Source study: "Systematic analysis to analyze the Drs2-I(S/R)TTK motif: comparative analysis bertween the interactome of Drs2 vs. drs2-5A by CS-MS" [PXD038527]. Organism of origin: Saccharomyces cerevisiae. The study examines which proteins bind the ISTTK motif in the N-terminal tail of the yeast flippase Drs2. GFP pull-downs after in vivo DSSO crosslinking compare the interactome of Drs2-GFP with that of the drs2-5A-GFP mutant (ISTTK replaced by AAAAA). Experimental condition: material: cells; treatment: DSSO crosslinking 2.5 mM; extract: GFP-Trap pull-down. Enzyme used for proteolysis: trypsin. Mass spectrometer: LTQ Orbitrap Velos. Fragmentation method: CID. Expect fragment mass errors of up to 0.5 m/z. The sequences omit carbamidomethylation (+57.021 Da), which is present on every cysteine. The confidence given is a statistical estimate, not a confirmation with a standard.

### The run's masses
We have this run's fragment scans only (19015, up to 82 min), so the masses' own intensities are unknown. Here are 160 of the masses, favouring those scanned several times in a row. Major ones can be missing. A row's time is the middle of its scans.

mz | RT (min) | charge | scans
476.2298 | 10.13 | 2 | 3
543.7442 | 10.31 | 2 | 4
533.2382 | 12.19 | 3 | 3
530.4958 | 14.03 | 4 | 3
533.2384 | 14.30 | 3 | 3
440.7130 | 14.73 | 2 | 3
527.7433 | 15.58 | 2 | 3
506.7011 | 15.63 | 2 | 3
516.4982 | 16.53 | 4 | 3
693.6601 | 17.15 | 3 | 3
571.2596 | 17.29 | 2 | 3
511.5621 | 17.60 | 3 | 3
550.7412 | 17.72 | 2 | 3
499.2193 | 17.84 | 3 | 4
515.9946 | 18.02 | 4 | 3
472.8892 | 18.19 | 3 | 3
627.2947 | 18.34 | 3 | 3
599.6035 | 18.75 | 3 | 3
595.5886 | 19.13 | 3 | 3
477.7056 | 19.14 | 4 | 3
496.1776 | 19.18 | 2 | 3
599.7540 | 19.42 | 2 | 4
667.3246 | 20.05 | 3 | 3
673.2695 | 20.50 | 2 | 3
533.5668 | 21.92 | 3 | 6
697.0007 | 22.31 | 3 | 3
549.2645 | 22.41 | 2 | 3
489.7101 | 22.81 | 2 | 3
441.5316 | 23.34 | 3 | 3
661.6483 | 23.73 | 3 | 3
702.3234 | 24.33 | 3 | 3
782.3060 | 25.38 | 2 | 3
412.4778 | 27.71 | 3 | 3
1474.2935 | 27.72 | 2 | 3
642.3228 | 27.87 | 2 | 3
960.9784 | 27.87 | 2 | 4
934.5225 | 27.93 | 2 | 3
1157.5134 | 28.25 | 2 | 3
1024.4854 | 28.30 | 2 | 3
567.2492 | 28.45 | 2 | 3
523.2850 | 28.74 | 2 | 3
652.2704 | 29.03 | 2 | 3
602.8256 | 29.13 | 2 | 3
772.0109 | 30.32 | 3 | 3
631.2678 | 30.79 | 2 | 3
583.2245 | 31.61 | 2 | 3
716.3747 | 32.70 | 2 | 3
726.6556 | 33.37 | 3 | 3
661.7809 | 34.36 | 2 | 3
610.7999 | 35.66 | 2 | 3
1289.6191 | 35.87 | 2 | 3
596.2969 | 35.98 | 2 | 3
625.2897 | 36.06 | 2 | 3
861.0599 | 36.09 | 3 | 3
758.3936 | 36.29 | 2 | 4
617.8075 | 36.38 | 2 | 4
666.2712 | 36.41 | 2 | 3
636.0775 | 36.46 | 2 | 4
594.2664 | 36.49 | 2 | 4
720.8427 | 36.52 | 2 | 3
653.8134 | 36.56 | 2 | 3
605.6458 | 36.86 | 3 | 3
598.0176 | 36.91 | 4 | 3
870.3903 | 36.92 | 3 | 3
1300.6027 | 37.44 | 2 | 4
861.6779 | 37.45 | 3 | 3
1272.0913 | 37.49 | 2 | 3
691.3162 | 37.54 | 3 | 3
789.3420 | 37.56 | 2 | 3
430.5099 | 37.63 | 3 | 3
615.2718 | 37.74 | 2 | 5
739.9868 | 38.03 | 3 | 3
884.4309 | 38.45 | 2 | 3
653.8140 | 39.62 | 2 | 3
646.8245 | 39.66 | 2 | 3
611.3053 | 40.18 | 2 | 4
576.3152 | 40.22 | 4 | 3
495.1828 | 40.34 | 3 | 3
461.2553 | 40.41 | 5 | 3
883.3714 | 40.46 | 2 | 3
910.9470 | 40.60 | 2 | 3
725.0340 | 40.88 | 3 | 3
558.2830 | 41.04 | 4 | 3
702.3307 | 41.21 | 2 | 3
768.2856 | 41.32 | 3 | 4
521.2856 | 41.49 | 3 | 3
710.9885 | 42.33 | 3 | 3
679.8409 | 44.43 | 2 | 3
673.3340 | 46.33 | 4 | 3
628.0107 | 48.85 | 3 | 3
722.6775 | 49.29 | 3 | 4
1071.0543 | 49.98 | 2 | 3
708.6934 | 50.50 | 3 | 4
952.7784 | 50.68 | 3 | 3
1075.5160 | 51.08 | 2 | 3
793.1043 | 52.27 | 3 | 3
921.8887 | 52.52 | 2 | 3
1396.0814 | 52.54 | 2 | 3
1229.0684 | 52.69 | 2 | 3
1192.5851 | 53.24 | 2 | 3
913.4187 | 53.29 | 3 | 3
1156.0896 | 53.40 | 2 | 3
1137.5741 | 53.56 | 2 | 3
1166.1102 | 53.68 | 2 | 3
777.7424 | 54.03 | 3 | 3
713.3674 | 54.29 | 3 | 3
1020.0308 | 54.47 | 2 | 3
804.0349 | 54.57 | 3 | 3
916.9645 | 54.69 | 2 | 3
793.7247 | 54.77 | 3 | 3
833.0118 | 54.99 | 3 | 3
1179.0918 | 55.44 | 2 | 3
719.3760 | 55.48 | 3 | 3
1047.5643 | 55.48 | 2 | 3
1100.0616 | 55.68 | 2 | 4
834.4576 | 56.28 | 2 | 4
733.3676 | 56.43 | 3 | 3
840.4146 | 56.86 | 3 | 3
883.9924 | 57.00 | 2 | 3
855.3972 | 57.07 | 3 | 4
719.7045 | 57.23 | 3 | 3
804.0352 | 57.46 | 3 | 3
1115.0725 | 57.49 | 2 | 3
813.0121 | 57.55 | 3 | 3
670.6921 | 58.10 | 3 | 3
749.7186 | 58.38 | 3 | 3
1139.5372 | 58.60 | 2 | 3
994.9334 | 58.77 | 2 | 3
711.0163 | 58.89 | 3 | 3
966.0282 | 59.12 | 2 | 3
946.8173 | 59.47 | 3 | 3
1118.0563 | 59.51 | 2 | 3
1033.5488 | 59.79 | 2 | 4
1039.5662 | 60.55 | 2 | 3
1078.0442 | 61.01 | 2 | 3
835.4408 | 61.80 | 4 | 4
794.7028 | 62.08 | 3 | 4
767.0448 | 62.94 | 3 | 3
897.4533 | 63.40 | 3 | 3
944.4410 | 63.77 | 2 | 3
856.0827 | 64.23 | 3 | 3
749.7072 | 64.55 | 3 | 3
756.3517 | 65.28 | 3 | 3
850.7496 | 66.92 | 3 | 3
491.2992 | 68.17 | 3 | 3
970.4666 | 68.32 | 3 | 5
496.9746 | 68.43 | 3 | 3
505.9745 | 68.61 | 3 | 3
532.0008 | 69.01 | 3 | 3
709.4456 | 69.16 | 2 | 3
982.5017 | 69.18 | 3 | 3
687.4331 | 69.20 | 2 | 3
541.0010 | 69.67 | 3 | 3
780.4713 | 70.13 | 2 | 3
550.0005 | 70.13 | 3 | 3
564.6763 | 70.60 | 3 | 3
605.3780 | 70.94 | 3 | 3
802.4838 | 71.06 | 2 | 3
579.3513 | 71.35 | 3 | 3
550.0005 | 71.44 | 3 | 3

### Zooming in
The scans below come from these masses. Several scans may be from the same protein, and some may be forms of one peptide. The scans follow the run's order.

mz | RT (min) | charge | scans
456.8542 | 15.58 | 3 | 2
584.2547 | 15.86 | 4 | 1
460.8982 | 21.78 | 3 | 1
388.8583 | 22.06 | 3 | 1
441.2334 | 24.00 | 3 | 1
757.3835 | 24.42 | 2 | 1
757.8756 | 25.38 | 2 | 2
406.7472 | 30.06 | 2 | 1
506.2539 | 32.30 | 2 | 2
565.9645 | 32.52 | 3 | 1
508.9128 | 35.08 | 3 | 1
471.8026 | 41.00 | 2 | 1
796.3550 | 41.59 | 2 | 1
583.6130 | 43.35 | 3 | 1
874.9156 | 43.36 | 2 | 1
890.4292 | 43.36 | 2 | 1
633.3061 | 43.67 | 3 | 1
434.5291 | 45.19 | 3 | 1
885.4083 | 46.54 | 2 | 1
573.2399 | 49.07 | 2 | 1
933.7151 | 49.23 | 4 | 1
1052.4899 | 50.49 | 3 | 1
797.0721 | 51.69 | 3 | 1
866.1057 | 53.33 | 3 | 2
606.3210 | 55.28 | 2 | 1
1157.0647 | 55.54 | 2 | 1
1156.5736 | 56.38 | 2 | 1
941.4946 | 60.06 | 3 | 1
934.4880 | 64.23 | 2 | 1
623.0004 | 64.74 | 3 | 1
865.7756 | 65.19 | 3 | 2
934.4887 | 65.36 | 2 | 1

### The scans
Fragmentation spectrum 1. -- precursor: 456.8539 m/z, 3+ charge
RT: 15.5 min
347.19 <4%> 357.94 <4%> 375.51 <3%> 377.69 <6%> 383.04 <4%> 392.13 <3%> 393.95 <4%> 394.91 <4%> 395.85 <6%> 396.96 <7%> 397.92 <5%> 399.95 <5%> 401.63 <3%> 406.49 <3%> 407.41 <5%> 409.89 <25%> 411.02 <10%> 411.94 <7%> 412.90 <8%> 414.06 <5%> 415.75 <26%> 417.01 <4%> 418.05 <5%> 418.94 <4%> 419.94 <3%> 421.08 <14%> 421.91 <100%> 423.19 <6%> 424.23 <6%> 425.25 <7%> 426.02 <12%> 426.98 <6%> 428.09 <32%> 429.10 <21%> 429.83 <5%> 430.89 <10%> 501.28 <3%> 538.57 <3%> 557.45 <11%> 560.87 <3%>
Putative peptide: no reliable match

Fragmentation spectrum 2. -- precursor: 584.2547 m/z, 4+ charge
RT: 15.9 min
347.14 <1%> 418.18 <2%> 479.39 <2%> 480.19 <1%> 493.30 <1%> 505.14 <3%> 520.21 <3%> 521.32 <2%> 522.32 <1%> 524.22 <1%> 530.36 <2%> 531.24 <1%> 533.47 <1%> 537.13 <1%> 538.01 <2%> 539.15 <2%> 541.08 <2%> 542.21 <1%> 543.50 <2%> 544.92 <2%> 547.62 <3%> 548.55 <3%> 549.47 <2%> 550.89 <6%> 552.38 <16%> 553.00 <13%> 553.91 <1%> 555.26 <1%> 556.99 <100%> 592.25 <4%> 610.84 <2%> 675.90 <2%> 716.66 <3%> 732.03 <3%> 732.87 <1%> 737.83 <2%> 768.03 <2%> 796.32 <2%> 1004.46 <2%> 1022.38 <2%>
Putative peptide: unknown

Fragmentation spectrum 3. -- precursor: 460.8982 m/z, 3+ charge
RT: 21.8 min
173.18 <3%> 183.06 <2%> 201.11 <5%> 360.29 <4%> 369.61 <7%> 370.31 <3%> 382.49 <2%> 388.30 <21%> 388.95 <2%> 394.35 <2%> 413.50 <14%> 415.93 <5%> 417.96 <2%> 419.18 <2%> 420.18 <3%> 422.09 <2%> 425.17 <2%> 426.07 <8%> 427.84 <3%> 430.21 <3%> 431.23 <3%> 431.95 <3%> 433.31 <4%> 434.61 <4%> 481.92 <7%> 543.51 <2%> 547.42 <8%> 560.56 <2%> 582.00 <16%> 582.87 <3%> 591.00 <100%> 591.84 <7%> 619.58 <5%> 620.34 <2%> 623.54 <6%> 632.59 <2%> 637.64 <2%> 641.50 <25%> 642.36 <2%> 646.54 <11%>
Putative peptide: VTSMTQLNHHGR
Assignment confidence: very high, 99%
Peak labels: 173.18 is a2; 201.11 is b2; 388.30 is y10-H2O 3+; 419.18 is b4; 481.92 is y8 2+; 547.42 is y9 2+; 582.00 is y10-H2O 2+; 591.00 is y10 2+; 641.50 is y11 2+

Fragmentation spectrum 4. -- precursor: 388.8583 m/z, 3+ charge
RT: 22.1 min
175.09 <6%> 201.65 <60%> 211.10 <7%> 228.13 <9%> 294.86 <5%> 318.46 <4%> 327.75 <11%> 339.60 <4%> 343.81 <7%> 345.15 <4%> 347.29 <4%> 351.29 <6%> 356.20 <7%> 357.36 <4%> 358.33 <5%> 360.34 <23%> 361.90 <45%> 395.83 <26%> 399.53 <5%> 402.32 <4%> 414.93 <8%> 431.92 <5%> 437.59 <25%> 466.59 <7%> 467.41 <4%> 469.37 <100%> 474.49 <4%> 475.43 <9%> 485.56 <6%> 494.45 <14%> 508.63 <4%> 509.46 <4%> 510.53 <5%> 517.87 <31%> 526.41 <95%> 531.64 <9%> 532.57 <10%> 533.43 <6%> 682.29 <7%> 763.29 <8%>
Putative peptide: LNM(+15.99)AMADARR
Assignment confidence: very high, 98%
Peak labels: 175.09 is y1; 201.65 is y3 2+; 211.10 is b2-NH3; 228.13 is b2; 294.86 is y5 2+; 347.29 is a3; 360.34 is y6 2+; 395.83 is y7 2+; 402.32 is y3; 469.37 is y8 2+; 526.41 is y9 2+; 763.29 is b7

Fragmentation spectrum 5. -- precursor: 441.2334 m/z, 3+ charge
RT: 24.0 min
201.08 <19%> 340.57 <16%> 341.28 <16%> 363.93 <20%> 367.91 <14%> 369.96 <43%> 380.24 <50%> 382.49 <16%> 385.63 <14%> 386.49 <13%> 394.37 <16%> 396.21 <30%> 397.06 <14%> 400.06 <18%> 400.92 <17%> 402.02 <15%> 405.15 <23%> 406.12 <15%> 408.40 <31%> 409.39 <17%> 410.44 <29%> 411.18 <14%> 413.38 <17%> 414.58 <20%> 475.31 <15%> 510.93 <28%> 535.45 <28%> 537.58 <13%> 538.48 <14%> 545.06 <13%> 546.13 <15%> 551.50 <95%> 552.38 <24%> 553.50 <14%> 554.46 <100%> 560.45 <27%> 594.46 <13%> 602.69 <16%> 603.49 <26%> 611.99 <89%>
Putative peptide: VDSHLGTHLNTK
Assignment confidence: very high, 98%
Peak labels: 369.96 is y10 3+; 385.63 is y7 2+; 408.40 is y11 3+; 475.31 is y4; 510.93 is y9 2+; 554.46 is y10 2+; 611.99 is y11 2+

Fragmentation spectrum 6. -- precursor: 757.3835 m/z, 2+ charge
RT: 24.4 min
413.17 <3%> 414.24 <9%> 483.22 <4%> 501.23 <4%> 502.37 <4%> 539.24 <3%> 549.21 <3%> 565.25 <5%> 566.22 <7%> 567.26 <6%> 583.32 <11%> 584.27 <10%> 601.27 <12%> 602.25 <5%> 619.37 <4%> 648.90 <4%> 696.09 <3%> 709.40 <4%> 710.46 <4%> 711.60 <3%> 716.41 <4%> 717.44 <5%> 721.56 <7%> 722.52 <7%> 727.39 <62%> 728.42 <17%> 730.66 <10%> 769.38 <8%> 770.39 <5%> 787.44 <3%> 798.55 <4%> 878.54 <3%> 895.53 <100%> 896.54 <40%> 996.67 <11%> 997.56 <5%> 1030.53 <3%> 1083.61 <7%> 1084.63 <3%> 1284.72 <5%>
Putative peptide: QTSNSTPAPQNQIK
Assignment confidence: very high, 99%
Peak labels: 413.17 is b4-H2O; 414.24 is b4-NH3; 501.23 is b5-NH3; 502.37 is y4; 601.27 is b6-H2O; 619.37 is b6; 709.40 is y6-H2O; 710.46 is y6-NH3; 716.41 is b7; 727.39 is y6; 728.42 is y6 M+1; 769.38 is b8-H2O; 787.44 is b8; 798.55 is y7; 878.54 is y8-NH3; 895.53 is y8; 896.54 is y8 M+1; 996.67 is y9; 997.56 is y9 M+1; 1083.61 is y10; 1084.63 is y10 M+1; 1284.72 is y12

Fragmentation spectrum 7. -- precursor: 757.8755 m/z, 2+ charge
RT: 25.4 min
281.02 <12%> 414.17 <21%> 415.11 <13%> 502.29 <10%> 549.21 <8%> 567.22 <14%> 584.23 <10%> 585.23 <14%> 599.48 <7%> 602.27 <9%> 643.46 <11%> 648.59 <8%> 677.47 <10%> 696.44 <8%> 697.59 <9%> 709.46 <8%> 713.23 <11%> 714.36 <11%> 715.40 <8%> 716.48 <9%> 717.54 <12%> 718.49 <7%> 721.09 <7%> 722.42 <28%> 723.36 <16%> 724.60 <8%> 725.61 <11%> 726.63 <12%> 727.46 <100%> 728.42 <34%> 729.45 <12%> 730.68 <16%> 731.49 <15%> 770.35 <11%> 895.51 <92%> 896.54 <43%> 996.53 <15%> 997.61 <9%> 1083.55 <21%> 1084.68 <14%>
Compared with scan 6, this peptide measures about 0.98 Da heavier. Shared peaks include scan 6's y4, y6, y8, y9 and y10.
Putative peptide: QTSN(+0.98)STPAPQNQIK
Assignment confidence: low, 60%
Runners-up: Q(+0.98)TSNSTPAPQNQIK [very low, 25%]
Peak labels (first sequence): 414.17 is b4-H2O; 502.29 is y4; 602.27 is b6-H2O; 643.46 is y12 2+; 709.46 is y6-H2O; 727.46 is y6; 728.42 is y6 M+1; 770.35 is b8-H2O; 895.51 is y8; 896.54 is y8 M+1; 996.53 is y9; 997.61 is y9 M+1; 1083.55 is y10; 1084.68 is y10 M+1

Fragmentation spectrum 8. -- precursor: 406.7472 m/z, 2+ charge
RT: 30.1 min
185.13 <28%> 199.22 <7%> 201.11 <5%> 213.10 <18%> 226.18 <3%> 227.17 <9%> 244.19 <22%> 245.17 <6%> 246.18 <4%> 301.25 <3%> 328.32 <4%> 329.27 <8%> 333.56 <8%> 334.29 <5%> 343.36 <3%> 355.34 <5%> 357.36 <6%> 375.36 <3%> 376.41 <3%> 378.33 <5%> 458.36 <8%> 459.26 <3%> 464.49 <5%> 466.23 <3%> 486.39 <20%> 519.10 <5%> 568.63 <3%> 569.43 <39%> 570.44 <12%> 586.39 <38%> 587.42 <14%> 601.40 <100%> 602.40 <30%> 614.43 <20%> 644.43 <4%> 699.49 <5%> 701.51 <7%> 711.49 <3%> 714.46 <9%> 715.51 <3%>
Putative peptide: ILQVDPK
Assignment confidence: high, 95%
Peak labels: 199.22 is a2; 226.18 is y2-H2O; 227.17 is b2 or y2-NH3; 244.19 is y2; 355.34 is b3; 458.36 is y4; 459.26 is y4 M+1; 569.43 is b5; 570.44 is b5 M+1; 586.39 is y5; 587.42 is y5 M+1; 699.49 is y6

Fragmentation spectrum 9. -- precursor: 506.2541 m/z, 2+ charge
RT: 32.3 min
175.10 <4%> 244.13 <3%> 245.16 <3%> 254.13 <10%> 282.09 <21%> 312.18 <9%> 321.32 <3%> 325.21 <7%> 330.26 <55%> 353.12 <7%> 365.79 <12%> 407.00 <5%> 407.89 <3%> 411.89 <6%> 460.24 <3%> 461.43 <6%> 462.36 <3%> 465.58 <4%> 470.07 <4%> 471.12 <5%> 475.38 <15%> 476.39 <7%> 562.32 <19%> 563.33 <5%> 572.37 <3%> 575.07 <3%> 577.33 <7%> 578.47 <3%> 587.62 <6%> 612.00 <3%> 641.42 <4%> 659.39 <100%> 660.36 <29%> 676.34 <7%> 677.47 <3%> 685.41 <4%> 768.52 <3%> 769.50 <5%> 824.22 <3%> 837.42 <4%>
Putative peptide: (-17.03)-QGLAPSYHR
Assignment confidence: very high, 99%
Peak labels: 175.10 is y1; 254.13 is a3; 282.09 is b3; 312.18 is y2; 325.21 is a4; 330.26 is y5 2+; 353.12 is b4; 365.79 is y6 2+; 475.38 is y3; 476.39 is y3 M+1; 562.32 is y4; 563.33 is y4 M+1; 641.42 is y5-H2O; 659.39 is y5; 660.36 is y5 M+1; 837.42 is b8

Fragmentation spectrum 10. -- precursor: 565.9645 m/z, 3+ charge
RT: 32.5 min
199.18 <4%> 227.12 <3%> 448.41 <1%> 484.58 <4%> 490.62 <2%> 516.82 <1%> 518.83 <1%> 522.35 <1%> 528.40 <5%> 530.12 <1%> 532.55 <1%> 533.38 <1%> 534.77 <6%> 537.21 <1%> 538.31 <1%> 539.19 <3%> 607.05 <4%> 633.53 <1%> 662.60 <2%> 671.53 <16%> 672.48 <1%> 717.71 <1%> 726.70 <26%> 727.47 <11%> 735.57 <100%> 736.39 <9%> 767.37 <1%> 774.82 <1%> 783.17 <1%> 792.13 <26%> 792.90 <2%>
Putative peptide: ILQETSEKTDQIYK
Assignment confidence: very high, 99%
Peak labels: 199.18 is a2; 227.12 is b2; 490.62 is y12 3+; 528.40 is y13 3+; 607.05 is y10 2+; 671.53 is y11 2+; 726.70 is y12-H2O 2+ or y12-NH3 2+; 735.57 is y12 2+; 792.13 is y13 2+

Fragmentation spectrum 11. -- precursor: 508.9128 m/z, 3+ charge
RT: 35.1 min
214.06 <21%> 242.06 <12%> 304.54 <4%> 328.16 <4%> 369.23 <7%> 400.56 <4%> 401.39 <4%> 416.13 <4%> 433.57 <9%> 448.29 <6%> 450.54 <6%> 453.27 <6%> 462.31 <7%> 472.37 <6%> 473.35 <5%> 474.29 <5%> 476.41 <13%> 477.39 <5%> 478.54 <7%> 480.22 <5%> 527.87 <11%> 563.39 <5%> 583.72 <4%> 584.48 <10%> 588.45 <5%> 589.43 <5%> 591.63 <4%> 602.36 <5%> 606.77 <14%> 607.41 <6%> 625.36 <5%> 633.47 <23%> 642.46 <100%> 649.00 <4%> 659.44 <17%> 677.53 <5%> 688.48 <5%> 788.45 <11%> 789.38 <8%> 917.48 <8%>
Putative peptide: none found

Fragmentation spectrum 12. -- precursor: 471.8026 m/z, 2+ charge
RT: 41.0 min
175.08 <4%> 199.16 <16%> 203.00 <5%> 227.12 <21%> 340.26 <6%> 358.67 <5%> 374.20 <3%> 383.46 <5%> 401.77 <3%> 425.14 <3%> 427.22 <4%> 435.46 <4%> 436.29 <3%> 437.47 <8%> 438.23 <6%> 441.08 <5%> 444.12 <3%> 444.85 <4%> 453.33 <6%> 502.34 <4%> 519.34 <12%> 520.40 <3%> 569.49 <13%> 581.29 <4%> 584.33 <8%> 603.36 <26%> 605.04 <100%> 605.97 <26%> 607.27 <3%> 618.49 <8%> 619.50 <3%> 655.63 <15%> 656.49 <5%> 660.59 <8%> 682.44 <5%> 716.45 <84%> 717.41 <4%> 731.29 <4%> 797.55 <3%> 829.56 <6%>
Putative peptide: ILITQLNK
Assignment confidence: very high, 99%
Peak labels: 199.16 is a2; 227.12 is b2; 340.26 is b3; 374.20 is y3; 502.34 is y4; 569.49 is b5; 603.36 is y5; 682.44 is b6; 716.45 is y6; 717.41 is y6 M+1; 829.56 is y7

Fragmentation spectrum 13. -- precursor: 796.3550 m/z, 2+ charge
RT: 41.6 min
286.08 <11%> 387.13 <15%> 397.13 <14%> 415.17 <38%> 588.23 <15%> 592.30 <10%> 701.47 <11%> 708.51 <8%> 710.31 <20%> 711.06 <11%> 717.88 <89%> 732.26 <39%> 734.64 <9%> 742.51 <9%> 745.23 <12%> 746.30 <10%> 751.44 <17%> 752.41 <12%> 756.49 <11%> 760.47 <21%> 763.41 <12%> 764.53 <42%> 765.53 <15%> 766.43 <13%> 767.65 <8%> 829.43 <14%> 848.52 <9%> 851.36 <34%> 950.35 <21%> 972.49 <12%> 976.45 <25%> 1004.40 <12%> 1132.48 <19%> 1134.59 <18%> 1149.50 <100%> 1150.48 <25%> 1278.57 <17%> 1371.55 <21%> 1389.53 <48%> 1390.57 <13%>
Putative peptide: not identified

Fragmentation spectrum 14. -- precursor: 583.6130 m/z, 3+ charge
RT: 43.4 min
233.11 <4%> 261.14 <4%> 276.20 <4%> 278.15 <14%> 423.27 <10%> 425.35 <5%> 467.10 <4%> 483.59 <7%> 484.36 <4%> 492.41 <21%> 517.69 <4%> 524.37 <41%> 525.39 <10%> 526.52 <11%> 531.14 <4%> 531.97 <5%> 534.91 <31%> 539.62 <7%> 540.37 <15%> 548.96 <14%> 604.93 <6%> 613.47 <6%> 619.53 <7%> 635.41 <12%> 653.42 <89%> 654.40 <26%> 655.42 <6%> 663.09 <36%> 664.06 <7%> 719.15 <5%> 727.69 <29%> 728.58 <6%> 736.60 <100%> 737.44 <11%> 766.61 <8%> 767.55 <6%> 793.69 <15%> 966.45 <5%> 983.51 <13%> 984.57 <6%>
Putative peptide: YNFSNKNDIETFTR
Assignment confidence: very high, 99%
Peak labels: 261.14 is b2-NH3; 276.20 is y2; 278.15 is b2; 423.27 is y3; 425.35 is b3; 492.41 is b8 2+; 524.37 is y4; 525.39 is y4 M+1; 548.96 is b9 2+; 613.47 is b10 2+; 619.53 is y10 2+; 635.41 is y5-H2O; 653.42 is y5; 654.40 is y5 M+1; 663.09 is y11 2+; 736.60 is y12 2+; 766.61 is y6; 793.69 is y13 2+; 966.45 is b8-NH3; 983.51 is b8; 984.57 is b8 M+1

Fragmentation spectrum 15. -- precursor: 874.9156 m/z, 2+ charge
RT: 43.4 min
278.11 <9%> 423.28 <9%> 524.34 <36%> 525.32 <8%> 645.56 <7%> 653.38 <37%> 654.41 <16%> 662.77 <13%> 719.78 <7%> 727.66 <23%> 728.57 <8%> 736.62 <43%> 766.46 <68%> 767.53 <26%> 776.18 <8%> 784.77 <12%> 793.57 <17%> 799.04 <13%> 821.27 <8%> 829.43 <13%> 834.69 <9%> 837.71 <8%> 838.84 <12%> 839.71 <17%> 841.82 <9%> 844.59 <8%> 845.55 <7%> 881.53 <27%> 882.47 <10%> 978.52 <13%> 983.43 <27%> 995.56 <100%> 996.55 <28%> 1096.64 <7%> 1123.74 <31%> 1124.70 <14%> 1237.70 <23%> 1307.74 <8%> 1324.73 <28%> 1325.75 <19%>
Same neutral mass as scan 14, in a different charge state and at about the same time. The peaks in common include scan 14's b8, y3, y4, y5, y6, y11 2+, y12 2+ and y13 2+.
Putative peptide: YNFSNKNDIETFTR
Assignment confidence: very high, 99%
Peak labels: 278.11 is b2; 423.28 is y3; 524.34 is y4; 525.32 is y4 M+1; 653.38 is y5; 654.41 is y5 M+1; 662.77 is y11 2+; 727.66 is y12-H2O 2+; 736.62 is y12 2+; 766.46 is y6; 767.53 is y6 M+1; 793.57 is y13 2+; 881.53 is y7; 882.47 is y7 M+1; 978.52 is y8-NH3; 983.43 is b8; 995.56 is y8; 996.55 is y8 M+1; 1096.64 is b9; 1123.74 is y9; 1124.70 is y9 M+1; 1237.70 is y10; 1307.74 is y11-NH3; 1324.73 is y11; 1325.75 is y11 M+1

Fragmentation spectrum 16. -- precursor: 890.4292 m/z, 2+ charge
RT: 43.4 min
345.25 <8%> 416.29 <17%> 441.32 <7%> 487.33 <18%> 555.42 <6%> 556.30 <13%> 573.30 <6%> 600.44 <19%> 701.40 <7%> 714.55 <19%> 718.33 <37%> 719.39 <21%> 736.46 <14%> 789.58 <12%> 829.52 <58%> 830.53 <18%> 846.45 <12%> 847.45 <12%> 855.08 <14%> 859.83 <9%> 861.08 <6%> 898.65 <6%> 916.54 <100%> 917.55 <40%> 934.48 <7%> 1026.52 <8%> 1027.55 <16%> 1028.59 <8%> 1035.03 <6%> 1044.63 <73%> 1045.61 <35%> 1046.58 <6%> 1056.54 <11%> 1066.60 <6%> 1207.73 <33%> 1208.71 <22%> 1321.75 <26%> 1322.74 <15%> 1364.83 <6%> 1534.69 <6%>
Putative peptide: ESELNYQSN(+0.98)NLAAVAR
Assignment confidence: high, 95%
Peak labels: 345.25 is y3; 416.29 is y4; 441.32 is b4-H2O; 487.33 is y5; 555.42 is b5-H2O; 556.30 is b5-NH3; 573.30 is b5; 600.44 is y6; 714.55 is y7; 718.33 is b6-H2O; 736.46 is b6; 829.52 is y8; 830.53 is y8 M+1; 846.45 is b7-H2O; 898.65 is y9-H2O; 916.54 is y9; 917.55 is y9 M+1; 934.48 is b8-NH3; 1026.52 is y10-H2O; 1027.55 is y10-NH3; 1028.59 is y10-NH3 M+1; 1044.63 is y10; 1045.61 is y10 M+1; 1066.60 is b9; 1207.73 is y11; 1208.71 is y11 M+1; 1321.75 is y12; 1322.74 is y12 M+1; 1364.83 is b12; 1534.69 is b14

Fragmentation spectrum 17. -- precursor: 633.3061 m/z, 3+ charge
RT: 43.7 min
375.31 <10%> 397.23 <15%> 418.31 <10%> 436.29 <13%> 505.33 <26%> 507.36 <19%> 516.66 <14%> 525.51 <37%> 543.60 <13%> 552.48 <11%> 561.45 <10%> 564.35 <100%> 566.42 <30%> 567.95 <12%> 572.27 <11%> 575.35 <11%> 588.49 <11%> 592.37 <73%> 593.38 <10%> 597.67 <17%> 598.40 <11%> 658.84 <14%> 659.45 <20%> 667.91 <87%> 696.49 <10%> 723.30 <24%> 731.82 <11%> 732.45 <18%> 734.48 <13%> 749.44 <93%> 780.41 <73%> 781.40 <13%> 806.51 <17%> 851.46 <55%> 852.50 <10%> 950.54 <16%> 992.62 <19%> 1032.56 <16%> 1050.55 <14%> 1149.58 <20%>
Putative peptide: KFDTELNDSVNAGANFR
Assignment confidence: high, 90%
Peak labels: 375.31 is y7 2+; 418.31 is y3-H2O; 436.29 is y3; 507.36 is y4; 525.51 is y10 2+ or b9 2+; 564.35 is y5; 566.42 is b10-H2O 2+; 575.35 is b10 2+; 658.84 is b12-H2O 2+; 667.91 is b12 2+; 696.49 is b13 2+; 731.82 is b14 2+; 734.48 is b6; 749.44 is y7; 1032.56 is b9-H2O or y10-H2O; 1050.55 is y10 or b9; 1149.58 is b10

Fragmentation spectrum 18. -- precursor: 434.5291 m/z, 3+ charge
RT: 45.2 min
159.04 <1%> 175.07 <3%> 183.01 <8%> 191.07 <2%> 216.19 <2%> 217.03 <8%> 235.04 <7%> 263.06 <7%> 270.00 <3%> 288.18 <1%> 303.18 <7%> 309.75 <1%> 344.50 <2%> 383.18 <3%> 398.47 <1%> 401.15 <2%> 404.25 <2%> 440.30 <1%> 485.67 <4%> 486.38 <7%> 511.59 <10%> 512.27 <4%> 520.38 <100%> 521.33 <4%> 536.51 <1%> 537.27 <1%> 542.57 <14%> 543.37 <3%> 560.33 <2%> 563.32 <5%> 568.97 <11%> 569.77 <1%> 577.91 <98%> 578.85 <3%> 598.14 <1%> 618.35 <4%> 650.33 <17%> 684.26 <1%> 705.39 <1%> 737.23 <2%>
Putative peptide: FDCNFWEKR
Assignment confidence: very high, 99%
Peak labels: 175.07 is y1; 217.03 is y3 2+; 235.04 is a2; 263.06 is b2; 303.18 is y2; 383.18 is y5 2+; 511.59 is y7-H2O 2+ or y7-NH3 2+; 520.38 is y7 2+; 568.97 is y8-H2O 2+; 577.91 is y8 2+; 618.35 is y4

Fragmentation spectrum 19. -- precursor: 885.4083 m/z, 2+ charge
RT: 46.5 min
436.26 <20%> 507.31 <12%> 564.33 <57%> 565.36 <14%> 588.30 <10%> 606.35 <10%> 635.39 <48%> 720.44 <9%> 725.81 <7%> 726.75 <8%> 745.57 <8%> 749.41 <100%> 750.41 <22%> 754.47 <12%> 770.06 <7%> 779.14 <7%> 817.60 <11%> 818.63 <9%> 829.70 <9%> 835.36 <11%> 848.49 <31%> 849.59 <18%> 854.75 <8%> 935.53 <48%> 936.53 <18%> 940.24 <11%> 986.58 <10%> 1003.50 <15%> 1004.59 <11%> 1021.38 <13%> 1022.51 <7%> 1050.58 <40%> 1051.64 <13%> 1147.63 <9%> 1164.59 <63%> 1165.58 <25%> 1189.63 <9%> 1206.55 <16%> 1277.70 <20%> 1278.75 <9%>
Against scan 17, this peptide measures about 128.09 Da lighter. Recurring here: that scan's y3, y4, y5 and y7. Moved by the same mass: that scan's b6 to 606.35 (b5 here), b10 to 1021.38 (b9 here).
Putative peptide: FDTELNDSVNAGANFR
Assignment confidence: very high, 99%
Peak labels: 436.26 is y3; 507.31 is y4; 564.33 is y5; 565.36 is y5 M+1; 588.30 is b5-H2O; 606.35 is b5; 635.39 is y6; 720.44 is b6; 745.57 is y14-H2O 2+; 749.41 is y7; 750.41 is y7 M+1; 754.47 is y14 2+; 835.36 is b7; 848.49 is y8; 849.59 is y8 M+1; 935.53 is y9; 936.53 is y9 M+1; 1003.50 is b9-H2O; 1004.59 is b9-H2O M+1; 1021.38 is b9; 1022.51 is b9 M+1; 1050.58 is y10; 1051.64 is y10 M+1; 1147.63 is y11-NH3; 1164.59 is y11; 1165.58 is y11 M+1; 1189.63 is b11-NH3; 1206.55 is b11; 1277.70 is y12; 1278.75 is y12 M+1

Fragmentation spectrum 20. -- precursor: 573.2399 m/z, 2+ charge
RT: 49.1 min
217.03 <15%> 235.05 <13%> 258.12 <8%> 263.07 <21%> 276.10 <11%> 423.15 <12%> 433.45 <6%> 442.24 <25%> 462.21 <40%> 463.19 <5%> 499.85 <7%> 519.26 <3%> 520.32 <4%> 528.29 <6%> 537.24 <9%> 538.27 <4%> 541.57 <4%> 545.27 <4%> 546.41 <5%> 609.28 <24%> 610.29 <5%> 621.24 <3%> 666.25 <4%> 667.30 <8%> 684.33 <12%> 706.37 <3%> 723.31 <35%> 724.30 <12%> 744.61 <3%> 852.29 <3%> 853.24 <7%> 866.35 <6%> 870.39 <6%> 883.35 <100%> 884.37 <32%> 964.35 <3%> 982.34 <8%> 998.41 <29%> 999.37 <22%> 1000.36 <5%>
Relative to scan 18, the neutral mass is about 156.10 Da lighter. The peaks in common include that scan's b2. Moved by the same mass, divided by the ion's charge: scan 18's y4 to 462.21 (y3 here), y7 2+ to 442.24 (y6 2+ here), y8 2+ to 499.85 (y7 2+ here).
Putative peptide: FDCNFWEK
Assignment confidence: very high, 99%
Peak labels: 235.05 is a2; 258.12 is y2-H2O; 263.07 is b2; 276.10 is y2; 423.15 is b3; 442.24 is y6 2+; 462.21 is y3; 463.19 is y3 M+1; 499.85 is y7 2+; 519.26 is b4-H2O; 537.24 is b4; 538.27 is b4 M+1; 609.28 is y4; 610.29 is y4 M+1; 666.25 is b5-H2O; 667.30 is b5-NH3; 684.33 is b5; 706.37 is y5-NH3; 723.31 is y5; 724.30 is y5 M+1; 852.29 is b6-H2O; 853.24 is b6-NH3; 866.35 is y6-NH3; 870.39 is b6; 883.35 is y6; 884.37 is y6 M+1; 982.34 is b7-NH3; 998.41 is y7; 999.37 is b7; 1000.36 is b7 M+1

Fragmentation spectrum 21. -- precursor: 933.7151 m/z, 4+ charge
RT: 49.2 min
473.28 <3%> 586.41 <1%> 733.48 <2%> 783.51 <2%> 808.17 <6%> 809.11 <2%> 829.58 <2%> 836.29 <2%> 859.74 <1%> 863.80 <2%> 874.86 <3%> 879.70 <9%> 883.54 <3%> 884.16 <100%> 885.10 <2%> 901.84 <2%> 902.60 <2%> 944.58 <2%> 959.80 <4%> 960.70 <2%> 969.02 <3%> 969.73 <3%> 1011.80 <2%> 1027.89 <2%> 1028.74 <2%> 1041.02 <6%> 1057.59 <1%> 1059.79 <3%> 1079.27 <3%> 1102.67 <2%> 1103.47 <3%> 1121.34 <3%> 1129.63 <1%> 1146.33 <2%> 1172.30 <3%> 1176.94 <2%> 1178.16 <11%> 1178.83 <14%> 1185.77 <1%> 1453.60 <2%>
Putative peptide: TVPEADSKPSTIHQSVHSTDISNDKLDFLSSFTK
Assignment confidence: high, 90%
Peak labels: 808.17 is y14 2+; 959.80 is y17 2+; 969.02 is y26 3+; 1059.79 is b20 2+; 1102.67 is y30 3+; 1121.34 is y20 2+; 1178.16 is y32 3+

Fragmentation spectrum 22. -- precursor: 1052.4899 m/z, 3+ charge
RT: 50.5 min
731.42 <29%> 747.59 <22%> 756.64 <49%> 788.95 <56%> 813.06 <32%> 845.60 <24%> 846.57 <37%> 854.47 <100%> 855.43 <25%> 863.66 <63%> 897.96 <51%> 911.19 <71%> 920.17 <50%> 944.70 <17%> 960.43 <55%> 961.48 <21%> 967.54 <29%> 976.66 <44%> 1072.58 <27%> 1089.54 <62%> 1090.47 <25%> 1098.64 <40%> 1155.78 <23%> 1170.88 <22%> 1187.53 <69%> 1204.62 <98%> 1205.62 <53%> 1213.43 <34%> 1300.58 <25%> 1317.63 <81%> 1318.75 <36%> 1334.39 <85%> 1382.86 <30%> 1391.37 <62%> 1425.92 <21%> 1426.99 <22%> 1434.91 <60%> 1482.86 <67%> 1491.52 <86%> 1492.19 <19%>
Putative peptide: MGLQQVHSNEEEEITLLDENDNQNSLR
Assignment confidence: very high, 99%
Peak labels: 731.42 is y6; 747.59 is b13-H2O 2+; 756.64 is b13 2+; 813.06 is b14 2+; 846.57 is y7; 863.66 is b15 2+; 920.17 is b16 2+; 960.43 is y8; 961.48 is y8 M+1; 967.54 is b17-H2O 2+ or a9; 976.66 is b17 2+; 1089.54 is y9; 1090.47 is y9 M+1; 1098.64 is b19 2+; 1155.78 is b20 2+; 1204.62 is y10; 1205.62 is y10 M+1; 1213.43 is b21 2+; 1300.58 is y11-NH3; 1317.63 is y11; 1318.75 is y11 M+1; 1334.39 is b23 2+; 1391.37 is b24 2+; 1425.92 is b25-H2O 2+; 1434.91 is b25 2+; 1491.52 is b26 2+

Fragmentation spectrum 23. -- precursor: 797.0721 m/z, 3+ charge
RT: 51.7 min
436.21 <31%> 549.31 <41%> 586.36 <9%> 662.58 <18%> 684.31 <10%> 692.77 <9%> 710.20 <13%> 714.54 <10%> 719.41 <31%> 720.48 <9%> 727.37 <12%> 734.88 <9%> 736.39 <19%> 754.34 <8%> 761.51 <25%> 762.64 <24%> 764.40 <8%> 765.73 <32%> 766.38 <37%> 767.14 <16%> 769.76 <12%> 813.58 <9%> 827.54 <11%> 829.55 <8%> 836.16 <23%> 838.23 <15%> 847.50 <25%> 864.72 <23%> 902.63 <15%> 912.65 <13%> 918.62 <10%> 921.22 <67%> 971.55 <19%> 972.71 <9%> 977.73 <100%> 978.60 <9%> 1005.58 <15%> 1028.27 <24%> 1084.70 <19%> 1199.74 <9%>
Putative peptide: SALEAEKELLN(+0.98)GQSAQGIITCR
Assignment confidence: high, 95%
Peak labels: 436.21 is y3; 549.31 is y4; 692.77 is b13 2+; 710.20 is y13 2+; 719.41 is y6; 720.48 is y6 M+1; 727.37 is b14-H2O 2+; 736.39 is b14 2+; 766.38 is y14 2+; 836.16 is b16 2+; 847.50 is y7; 864.72 is b17 2+; 918.62 is y8; 921.22 is b18 2+; 971.55 is b9; 972.71 is b9 M+1; 977.73 is b19 2+; 1005.58 is y9; 1028.27 is b20 2+; 1084.70 is b10; 1199.74 is b11

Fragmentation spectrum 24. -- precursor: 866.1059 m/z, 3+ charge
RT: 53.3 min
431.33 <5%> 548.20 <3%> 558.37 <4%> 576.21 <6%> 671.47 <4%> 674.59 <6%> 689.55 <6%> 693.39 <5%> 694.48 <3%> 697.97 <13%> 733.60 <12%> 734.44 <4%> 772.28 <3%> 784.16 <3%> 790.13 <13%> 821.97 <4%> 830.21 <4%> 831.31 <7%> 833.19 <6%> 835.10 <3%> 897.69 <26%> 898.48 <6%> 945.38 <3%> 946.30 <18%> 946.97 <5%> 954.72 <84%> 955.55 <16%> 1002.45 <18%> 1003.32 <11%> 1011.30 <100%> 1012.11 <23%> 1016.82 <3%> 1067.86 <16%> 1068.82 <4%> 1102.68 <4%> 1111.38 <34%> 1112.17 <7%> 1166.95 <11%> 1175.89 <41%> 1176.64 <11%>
Putative peptide: VFESLINSQLANYDTQVQDKQR
Assignment confidence: very high, 99%
Peak labels: 431.33 is y3; 558.37 is b5-H2O; 576.21 is b5; 671.47 is b6-H2O; 697.97 is y11 2+; 733.60 is y12 2+; 790.13 is y13 2+; 897.69 is y15 2+; 954.72 is y16 2+; 1002.45 is y8; 1003.32 is y8 M+1; 1011.30 is y17 2+; 1067.86 is y18 2+; 1111.38 is y19 2+; 1166.95 is y20-H2O 2+ or y20-NH3 2+; 1175.89 is y20 2+

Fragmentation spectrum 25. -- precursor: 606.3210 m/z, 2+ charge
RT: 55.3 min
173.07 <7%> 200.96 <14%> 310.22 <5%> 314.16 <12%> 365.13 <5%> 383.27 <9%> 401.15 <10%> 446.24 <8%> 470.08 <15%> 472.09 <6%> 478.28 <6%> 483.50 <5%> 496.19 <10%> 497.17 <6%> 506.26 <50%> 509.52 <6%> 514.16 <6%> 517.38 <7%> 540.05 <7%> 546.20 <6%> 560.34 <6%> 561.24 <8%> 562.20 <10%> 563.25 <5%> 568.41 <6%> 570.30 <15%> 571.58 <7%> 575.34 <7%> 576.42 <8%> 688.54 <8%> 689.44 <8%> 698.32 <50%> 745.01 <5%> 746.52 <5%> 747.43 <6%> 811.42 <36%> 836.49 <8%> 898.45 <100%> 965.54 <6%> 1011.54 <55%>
Putative peptide: SLISLDLCYK
Assignment confidence: very high, 99%
Peak labels: 173.07 is a2; 200.96 is b2; 310.22 is y2; 314.16 is b3; 383.27 is b4-H2O; 401.15 is b4; 470.08 is y3; 496.19 is b5-H2O; 506.26 is y8 2+; 514.16 is b5; 698.32 is y5; 811.42 is y6; 898.45 is y7; 1011.54 is y8

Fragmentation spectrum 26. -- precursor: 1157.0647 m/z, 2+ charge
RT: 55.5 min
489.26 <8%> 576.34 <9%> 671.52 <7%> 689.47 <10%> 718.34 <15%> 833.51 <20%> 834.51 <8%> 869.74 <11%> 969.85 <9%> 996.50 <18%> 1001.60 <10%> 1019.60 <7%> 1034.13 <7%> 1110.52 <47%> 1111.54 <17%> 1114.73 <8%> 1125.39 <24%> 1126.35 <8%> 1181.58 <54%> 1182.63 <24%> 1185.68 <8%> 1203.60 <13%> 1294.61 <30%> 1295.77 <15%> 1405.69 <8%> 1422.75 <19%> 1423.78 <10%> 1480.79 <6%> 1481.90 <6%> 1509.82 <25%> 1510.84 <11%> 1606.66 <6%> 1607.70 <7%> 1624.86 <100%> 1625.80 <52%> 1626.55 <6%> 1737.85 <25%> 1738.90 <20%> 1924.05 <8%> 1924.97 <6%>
Compared with scan 24, this peptide measures about 283.18 Da lighter. Shared peaks include scan 24's b5. Shifted by that mass, divided by the ion's charge: scan 24's y17 2+ to 869.74 (y15 2+ here), y19 2+ to 969.85 (y17 2+ here), y20 2+ to 1034.13 (y18 2+ here).
Putative peptide: VFESLIN(+0.98)SQLANYDTQVQDK
Assignment confidence: high, 90%
Runners-up: VFESLINSQ(+0.98)LANYDTQVQDK [very low, 5%]
Peak labels (first sequence): 489.26 is y4; 576.34 is b5; 671.52 is b6-H2O; 689.47 is b6; 718.34 is y6; 833.51 is y7; 834.51 is y7 M+1; 869.74 is y15 2+; 969.85 is y17 2+; 996.50 is y8; 1001.60 is b9-H2O; 1019.60 is b9; 1034.13 is y18 2+; 1110.52 is y9; 1111.54 is y9 M+1; 1114.73 is b10-H2O; 1181.58 is y10; 1182.63 is y10 M+1; 1185.68 is b11-H2O; 1203.60 is b11; 1294.61 is y11; 1295.77 is y11 M+1; 1405.69 is y12-NH3; 1422.75 is y12; 1423.78 is y12 M+1; 1480.79 is b13; 1481.90 is b13 M+1; 1509.82 is y13; 1510.84 is y13 M+1; 1606.66 is y14-H2O; 1607.70 is y14-NH3; 1624.86 is y14; 1625.80 is y14 M+1; 1737.85 is y15; 1738.90 is y15 M+1; 1924.05 is b17; 1924.97 is b17 M+1

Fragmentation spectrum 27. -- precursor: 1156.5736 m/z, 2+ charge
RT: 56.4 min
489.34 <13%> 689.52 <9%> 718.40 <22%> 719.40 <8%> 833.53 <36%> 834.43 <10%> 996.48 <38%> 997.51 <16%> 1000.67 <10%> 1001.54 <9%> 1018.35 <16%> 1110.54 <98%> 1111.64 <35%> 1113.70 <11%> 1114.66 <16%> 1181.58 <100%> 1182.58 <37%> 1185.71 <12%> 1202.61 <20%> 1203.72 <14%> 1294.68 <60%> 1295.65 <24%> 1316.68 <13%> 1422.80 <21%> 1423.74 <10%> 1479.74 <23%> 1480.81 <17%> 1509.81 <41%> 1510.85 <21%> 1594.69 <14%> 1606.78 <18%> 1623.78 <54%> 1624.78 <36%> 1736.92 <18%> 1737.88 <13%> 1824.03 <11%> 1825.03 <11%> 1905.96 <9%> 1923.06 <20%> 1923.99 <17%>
Compared with scan 26, this peptide measures about 0.98 Da lighter. The peaks in common include scan 26's y6, y7, y8, y9, y10, y11, y12 and y13.
Putative peptide: VFESLINSQLANYDTQVQDK
Assignment confidence: very high, 99%
Peak labels: 489.34 is y4; 689.52 is b6; 718.40 is y6; 719.40 is y6 M+1; 833.53 is y7; 834.43 is y7 M+1; 996.48 is y8; 997.51 is y8 M+1; 1000.67 is b9-H2O; 1110.54 is y9; 1111.64 is y9 M+1; 1113.70 is b10-H2O; 1114.66 is b10-NH3; 1181.58 is y10; 1182.58 is y10 M+1; 1185.71 is b11-NH3; 1202.61 is b11; 1203.72 is b11 M+1; 1294.68 is y11; 1295.65 is y11 M+1; 1316.68 is b12; 1422.80 is y12; 1423.74 is y12 M+1; 1479.74 is b13; 1480.81 is b13 M+1; 1509.81 is y13; 1510.85 is y13 M+1; 1594.69 is b14; 1606.78 is y14-NH3; 1623.78 is y14; 1624.78 is y14 M+1; 1736.92 is y15; 1737.88 is y15 M+1; 1824.03 is b16; 1825.03 is b16 M+1; 1905.96 is b17-NH3; 1923.06 is b17; 1923.99 is b17 M+1

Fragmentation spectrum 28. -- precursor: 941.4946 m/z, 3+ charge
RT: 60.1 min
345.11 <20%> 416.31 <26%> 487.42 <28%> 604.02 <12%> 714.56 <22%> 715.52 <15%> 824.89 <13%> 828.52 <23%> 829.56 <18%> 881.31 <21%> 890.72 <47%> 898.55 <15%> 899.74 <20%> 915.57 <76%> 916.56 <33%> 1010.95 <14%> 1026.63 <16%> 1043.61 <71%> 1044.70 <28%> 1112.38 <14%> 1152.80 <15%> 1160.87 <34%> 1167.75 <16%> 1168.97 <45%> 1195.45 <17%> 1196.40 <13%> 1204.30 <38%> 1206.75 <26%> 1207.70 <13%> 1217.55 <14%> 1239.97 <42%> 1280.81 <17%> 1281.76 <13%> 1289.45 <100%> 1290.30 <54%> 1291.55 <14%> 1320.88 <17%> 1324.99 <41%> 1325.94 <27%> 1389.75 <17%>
Compared with scan 16, this peptide measures about 1042.62 Da heavier. Recurring here: scan 16's y4, y5 and y7.
Putative peptide: EIFINSVLKESELNYQSNNLAAVAR
Assignment confidence: very high, 99%
Peak labels: 416.31 is y4; 487.42 is y5; 604.02 is y11 2+; 714.56 is y7; 828.52 is y8; 890.72 is b15 2+; 898.55 is b8-H2O or y9-NH3; 915.57 is y9; 1010.95 is y18 2+; 1026.63 is b9-H2O or y10-NH3; 1043.61 is y10; 1112.38 is b19 2+; 1160.87 is y21 2+; 1168.97 is b20 2+; 1204.30 is b21 2+; 1206.75 is y11; 1207.70 is y11 M+1; 1217.55 is y22 2+; 1239.97 is b22 2+; 1289.45 is b23 2+; 1324.99 is b24 2+; 1389.75 is b12

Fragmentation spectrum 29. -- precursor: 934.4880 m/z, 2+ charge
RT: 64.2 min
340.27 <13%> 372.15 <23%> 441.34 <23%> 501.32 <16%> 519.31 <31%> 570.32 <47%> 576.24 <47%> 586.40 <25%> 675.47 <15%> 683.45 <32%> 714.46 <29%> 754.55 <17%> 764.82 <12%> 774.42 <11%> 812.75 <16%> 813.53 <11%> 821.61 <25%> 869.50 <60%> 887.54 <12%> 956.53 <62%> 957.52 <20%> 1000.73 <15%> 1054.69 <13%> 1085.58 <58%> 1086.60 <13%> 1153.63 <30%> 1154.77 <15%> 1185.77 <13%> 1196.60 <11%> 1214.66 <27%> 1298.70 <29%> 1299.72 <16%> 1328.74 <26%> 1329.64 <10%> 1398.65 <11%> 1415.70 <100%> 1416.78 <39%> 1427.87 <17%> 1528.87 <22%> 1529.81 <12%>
Putative peptide: ILLISNEESN(+0.98)AIEFFK
Assignment confidence: very high, 98%
Peak labels: 340.27 is b3; 441.34 is y3; 570.32 is y4; 683.45 is y5; 754.55 is y6; 821.61 is y14 2+; 869.50 is y7; 956.53 is y8; 957.52 is y8 M+1; 1085.58 is y9; 1086.60 is y9 M+1; 1185.77 is b11; 1196.60 is y10-H2O; 1214.66 is y10; 1298.70 is b12; 1299.72 is b12 M+1; 1328.74 is y11; 1329.64 is y11 M+1; 1398.65 is y12-NH3; 1415.70 is y12; 1416.78 is y12 M+1; 1427.87 is b13; 1528.87 is y13; 1529.81 is y13 M+1

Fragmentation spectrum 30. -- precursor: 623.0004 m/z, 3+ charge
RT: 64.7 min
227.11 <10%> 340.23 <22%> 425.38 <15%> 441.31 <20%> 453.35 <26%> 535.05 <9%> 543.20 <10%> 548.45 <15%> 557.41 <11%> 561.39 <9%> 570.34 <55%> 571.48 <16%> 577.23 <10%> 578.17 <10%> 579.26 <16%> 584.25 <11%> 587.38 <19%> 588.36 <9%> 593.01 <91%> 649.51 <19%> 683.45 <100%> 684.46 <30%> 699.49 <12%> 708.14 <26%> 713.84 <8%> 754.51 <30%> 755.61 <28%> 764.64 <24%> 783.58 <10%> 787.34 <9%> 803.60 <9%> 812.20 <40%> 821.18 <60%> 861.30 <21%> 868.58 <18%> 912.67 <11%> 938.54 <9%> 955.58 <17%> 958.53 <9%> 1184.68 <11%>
Against scan 29, this peptide measures about 0.98 Da lighter. Recurring here: that scan's b3, y3, y4, y5, y6 and y14 2+.
Putative peptide: ILLISNEESNAIEFFK
Assignment confidence: very high, 99%
Peak labels: 340.23 is b3; 425.38 is a4; 441.31 is y3; 453.35 is b4; 543.20 is y9 2+; 548.45 is b10-H2O 2+; 557.41 is b10 2+; 570.34 is y4; 571.48 is y4 M+1; 593.01 is b11 2+; 649.51 is b12 2+; 683.45 is y5; 684.46 is y5 M+1; 708.14 is y12 2+; 713.84 is b13 2+; 754.51 is y6; 764.64 is y13 2+; 783.58 is b7; 787.34 is b14 2+; 812.20 is y14-H2O 2+; 821.18 is y14 2+; 861.30 is b15 2+; 868.58 is y7; 912.67 is b8; 938.54 is y8-NH3; 955.58 is y8; 1184.68 is b11

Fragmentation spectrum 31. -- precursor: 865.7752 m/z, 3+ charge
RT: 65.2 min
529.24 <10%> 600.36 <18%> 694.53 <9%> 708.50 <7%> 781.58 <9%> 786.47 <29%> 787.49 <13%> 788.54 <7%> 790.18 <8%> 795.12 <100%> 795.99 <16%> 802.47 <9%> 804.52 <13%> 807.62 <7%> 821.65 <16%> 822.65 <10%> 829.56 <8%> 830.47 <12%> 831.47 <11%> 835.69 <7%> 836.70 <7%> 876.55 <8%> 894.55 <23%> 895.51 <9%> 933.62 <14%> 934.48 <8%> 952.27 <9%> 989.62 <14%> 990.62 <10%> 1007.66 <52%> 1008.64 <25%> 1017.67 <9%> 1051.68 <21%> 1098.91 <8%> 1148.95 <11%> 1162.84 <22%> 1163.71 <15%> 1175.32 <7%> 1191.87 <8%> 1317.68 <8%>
Putative peptide: ADLPPSLTVLPSNDELFWAEQPR
Assignment confidence: very high, 99%
Peak labels: 529.24 is y4; 600.36 is y5; 694.53 is b7; 786.47 is y6; 787.49 is y6 M+1; 795.12 is y13 2+; 876.55 is b9-H2O; 894.55 is b9; 895.51 is b9 M+1; 933.62 is y7; 934.48 is y7 M+1; 989.62 is b10-H2O or b18-H2O 2+; 1007.66 is b10; 1008.64 is b10 M+1; 1051.68 is y18 2+; 1098.91 is b20 2+; 1148.95 is y20 2+; 1162.84 is b21 2+; 1191.87 is b12

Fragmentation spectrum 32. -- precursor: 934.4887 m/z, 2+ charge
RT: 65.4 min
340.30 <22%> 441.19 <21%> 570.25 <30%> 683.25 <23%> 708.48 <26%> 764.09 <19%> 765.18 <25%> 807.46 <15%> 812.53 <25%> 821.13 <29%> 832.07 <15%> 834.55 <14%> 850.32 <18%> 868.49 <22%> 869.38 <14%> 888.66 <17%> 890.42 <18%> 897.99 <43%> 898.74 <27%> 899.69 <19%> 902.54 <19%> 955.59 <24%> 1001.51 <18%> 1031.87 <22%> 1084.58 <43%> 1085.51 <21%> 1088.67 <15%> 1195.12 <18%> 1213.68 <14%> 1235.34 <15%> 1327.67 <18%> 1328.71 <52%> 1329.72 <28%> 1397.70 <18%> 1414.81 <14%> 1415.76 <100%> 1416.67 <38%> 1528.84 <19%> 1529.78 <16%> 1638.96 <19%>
The same precursor as scan 29. A modification may sit on another residue here, which would move the fragments between the two sites. The peaks in common include that scan's b3, y3, y4, y5, y11, y12 and y13.
Putative peptide: ILLISN(+0.98)EESNAIEFFK
Assignment confidence: high, 95%
Peak labels: 340.30 is b3; 441.19 is y3; 570.25 is y4; 683.25 is y5; 708.48 is y12 2+; 765.18 is y13 2+; 812.53 is y14-H2O 2+; 868.49 is y7; 869.38 is y7 M+1; 955.59 is y8; 1084.58 is y9; 1085.51 is y9 M+1; 1213.68 is y10; 1328.71 is y11; 1329.72 is y11 M+1; 1397.70 is y12-H2O; 1415.76 is y12; 1416.67 is y12 M+1; 1528.84 is y13; 1529.78 is y13 M+1

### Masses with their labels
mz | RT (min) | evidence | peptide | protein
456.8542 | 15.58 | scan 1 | not assigned | -
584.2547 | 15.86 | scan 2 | not assigned | -
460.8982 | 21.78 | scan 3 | VTSMTQLNHHGR | KRE6
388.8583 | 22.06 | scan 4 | LNM(+15.99)AMADARR | SAM2 (or a close relative)
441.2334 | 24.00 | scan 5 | VDSHLGTHLNTK | IPT1
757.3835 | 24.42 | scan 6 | QTSNSTPAPQNQIK | SCS2
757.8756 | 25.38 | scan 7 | QTSN(+0.98)STPAPQNQIK (site uncertain) | SCS2
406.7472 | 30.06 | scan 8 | ILQVDPK | HRK1
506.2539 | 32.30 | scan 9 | (-17.03)-QGLAPSYHR | NMA1
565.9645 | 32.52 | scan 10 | ILQETSEKTDQIYK | RCY1
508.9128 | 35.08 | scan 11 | not assigned | -
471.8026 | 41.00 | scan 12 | ILITQLNK | RCY1
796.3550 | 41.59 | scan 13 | not assigned | -
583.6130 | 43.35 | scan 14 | YNFSNKNDIETFTR | RCY1
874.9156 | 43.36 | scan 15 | YNFSNKNDIETFTR | RCY1
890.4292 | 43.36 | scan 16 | ESELNYQSN(+0.98)NLAAVAR | RCY1
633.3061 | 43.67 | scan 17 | KFDTELNDSVNAGANFR | RCY1
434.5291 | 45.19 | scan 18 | FDCNFWEKR | ERV1
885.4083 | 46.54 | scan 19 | FDTELNDSVNAGANFR | RCY1
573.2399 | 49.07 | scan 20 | FDCNFWEK | ERV1
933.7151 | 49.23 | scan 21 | TVPEADSKPSTIHQSVHSTDISNDKLDFLSSFTK | RCY1
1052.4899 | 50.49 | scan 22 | MGLQQVHSNEEEEITLLDENDNQNSLR | RCY1
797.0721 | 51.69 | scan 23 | SALEAEKELLN(+0.98)GQSAQGIITCR | GPD2
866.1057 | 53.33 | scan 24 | VFESLINSQLANYDTQVQDKQR | RCY1
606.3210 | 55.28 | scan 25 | SLISLDLCYK | RCY1
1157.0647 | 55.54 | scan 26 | VFESLIN(+0.98)SQLANYDTQVQDK (site uncertain) | RCY1
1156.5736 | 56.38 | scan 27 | VFESLINSQLANYDTQVQDK | RCY1
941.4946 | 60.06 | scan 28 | EIFINSVLKESELNYQSNNLAAVAR | RCY1
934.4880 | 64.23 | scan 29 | ILLISNEESN(+0.98)AIEFFK | RCY1
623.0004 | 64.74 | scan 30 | ILLISNEESNAIEFFK | RCY1
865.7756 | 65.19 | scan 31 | ADLPPSLTVLPSNDELFWAEQPR | RCY1
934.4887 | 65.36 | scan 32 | ILLISN(+0.98)EESNAIEFFK | RCY1

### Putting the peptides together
- Scans 10, 12, 14, 15, 16, 17, 19, 21, 22, 24, 25, 26, 27, 28, 29, 30, 31 and 32: 14 peptides of Recyclin-1 (RCY1, P39531). These scans cover residues 53-79, 140-153, 163-187, 191-206, 209-231, 327-343, 368-389, 426-459, 493-516 and 537-544 of its 840 residues.
- Scans 18 and 20: 2 peptides of Mitochondrial FAD-linked sulfhydryl oxidase ERV1 (ERV1, P27882). These scans cover residues 174-182 of its 189 residues.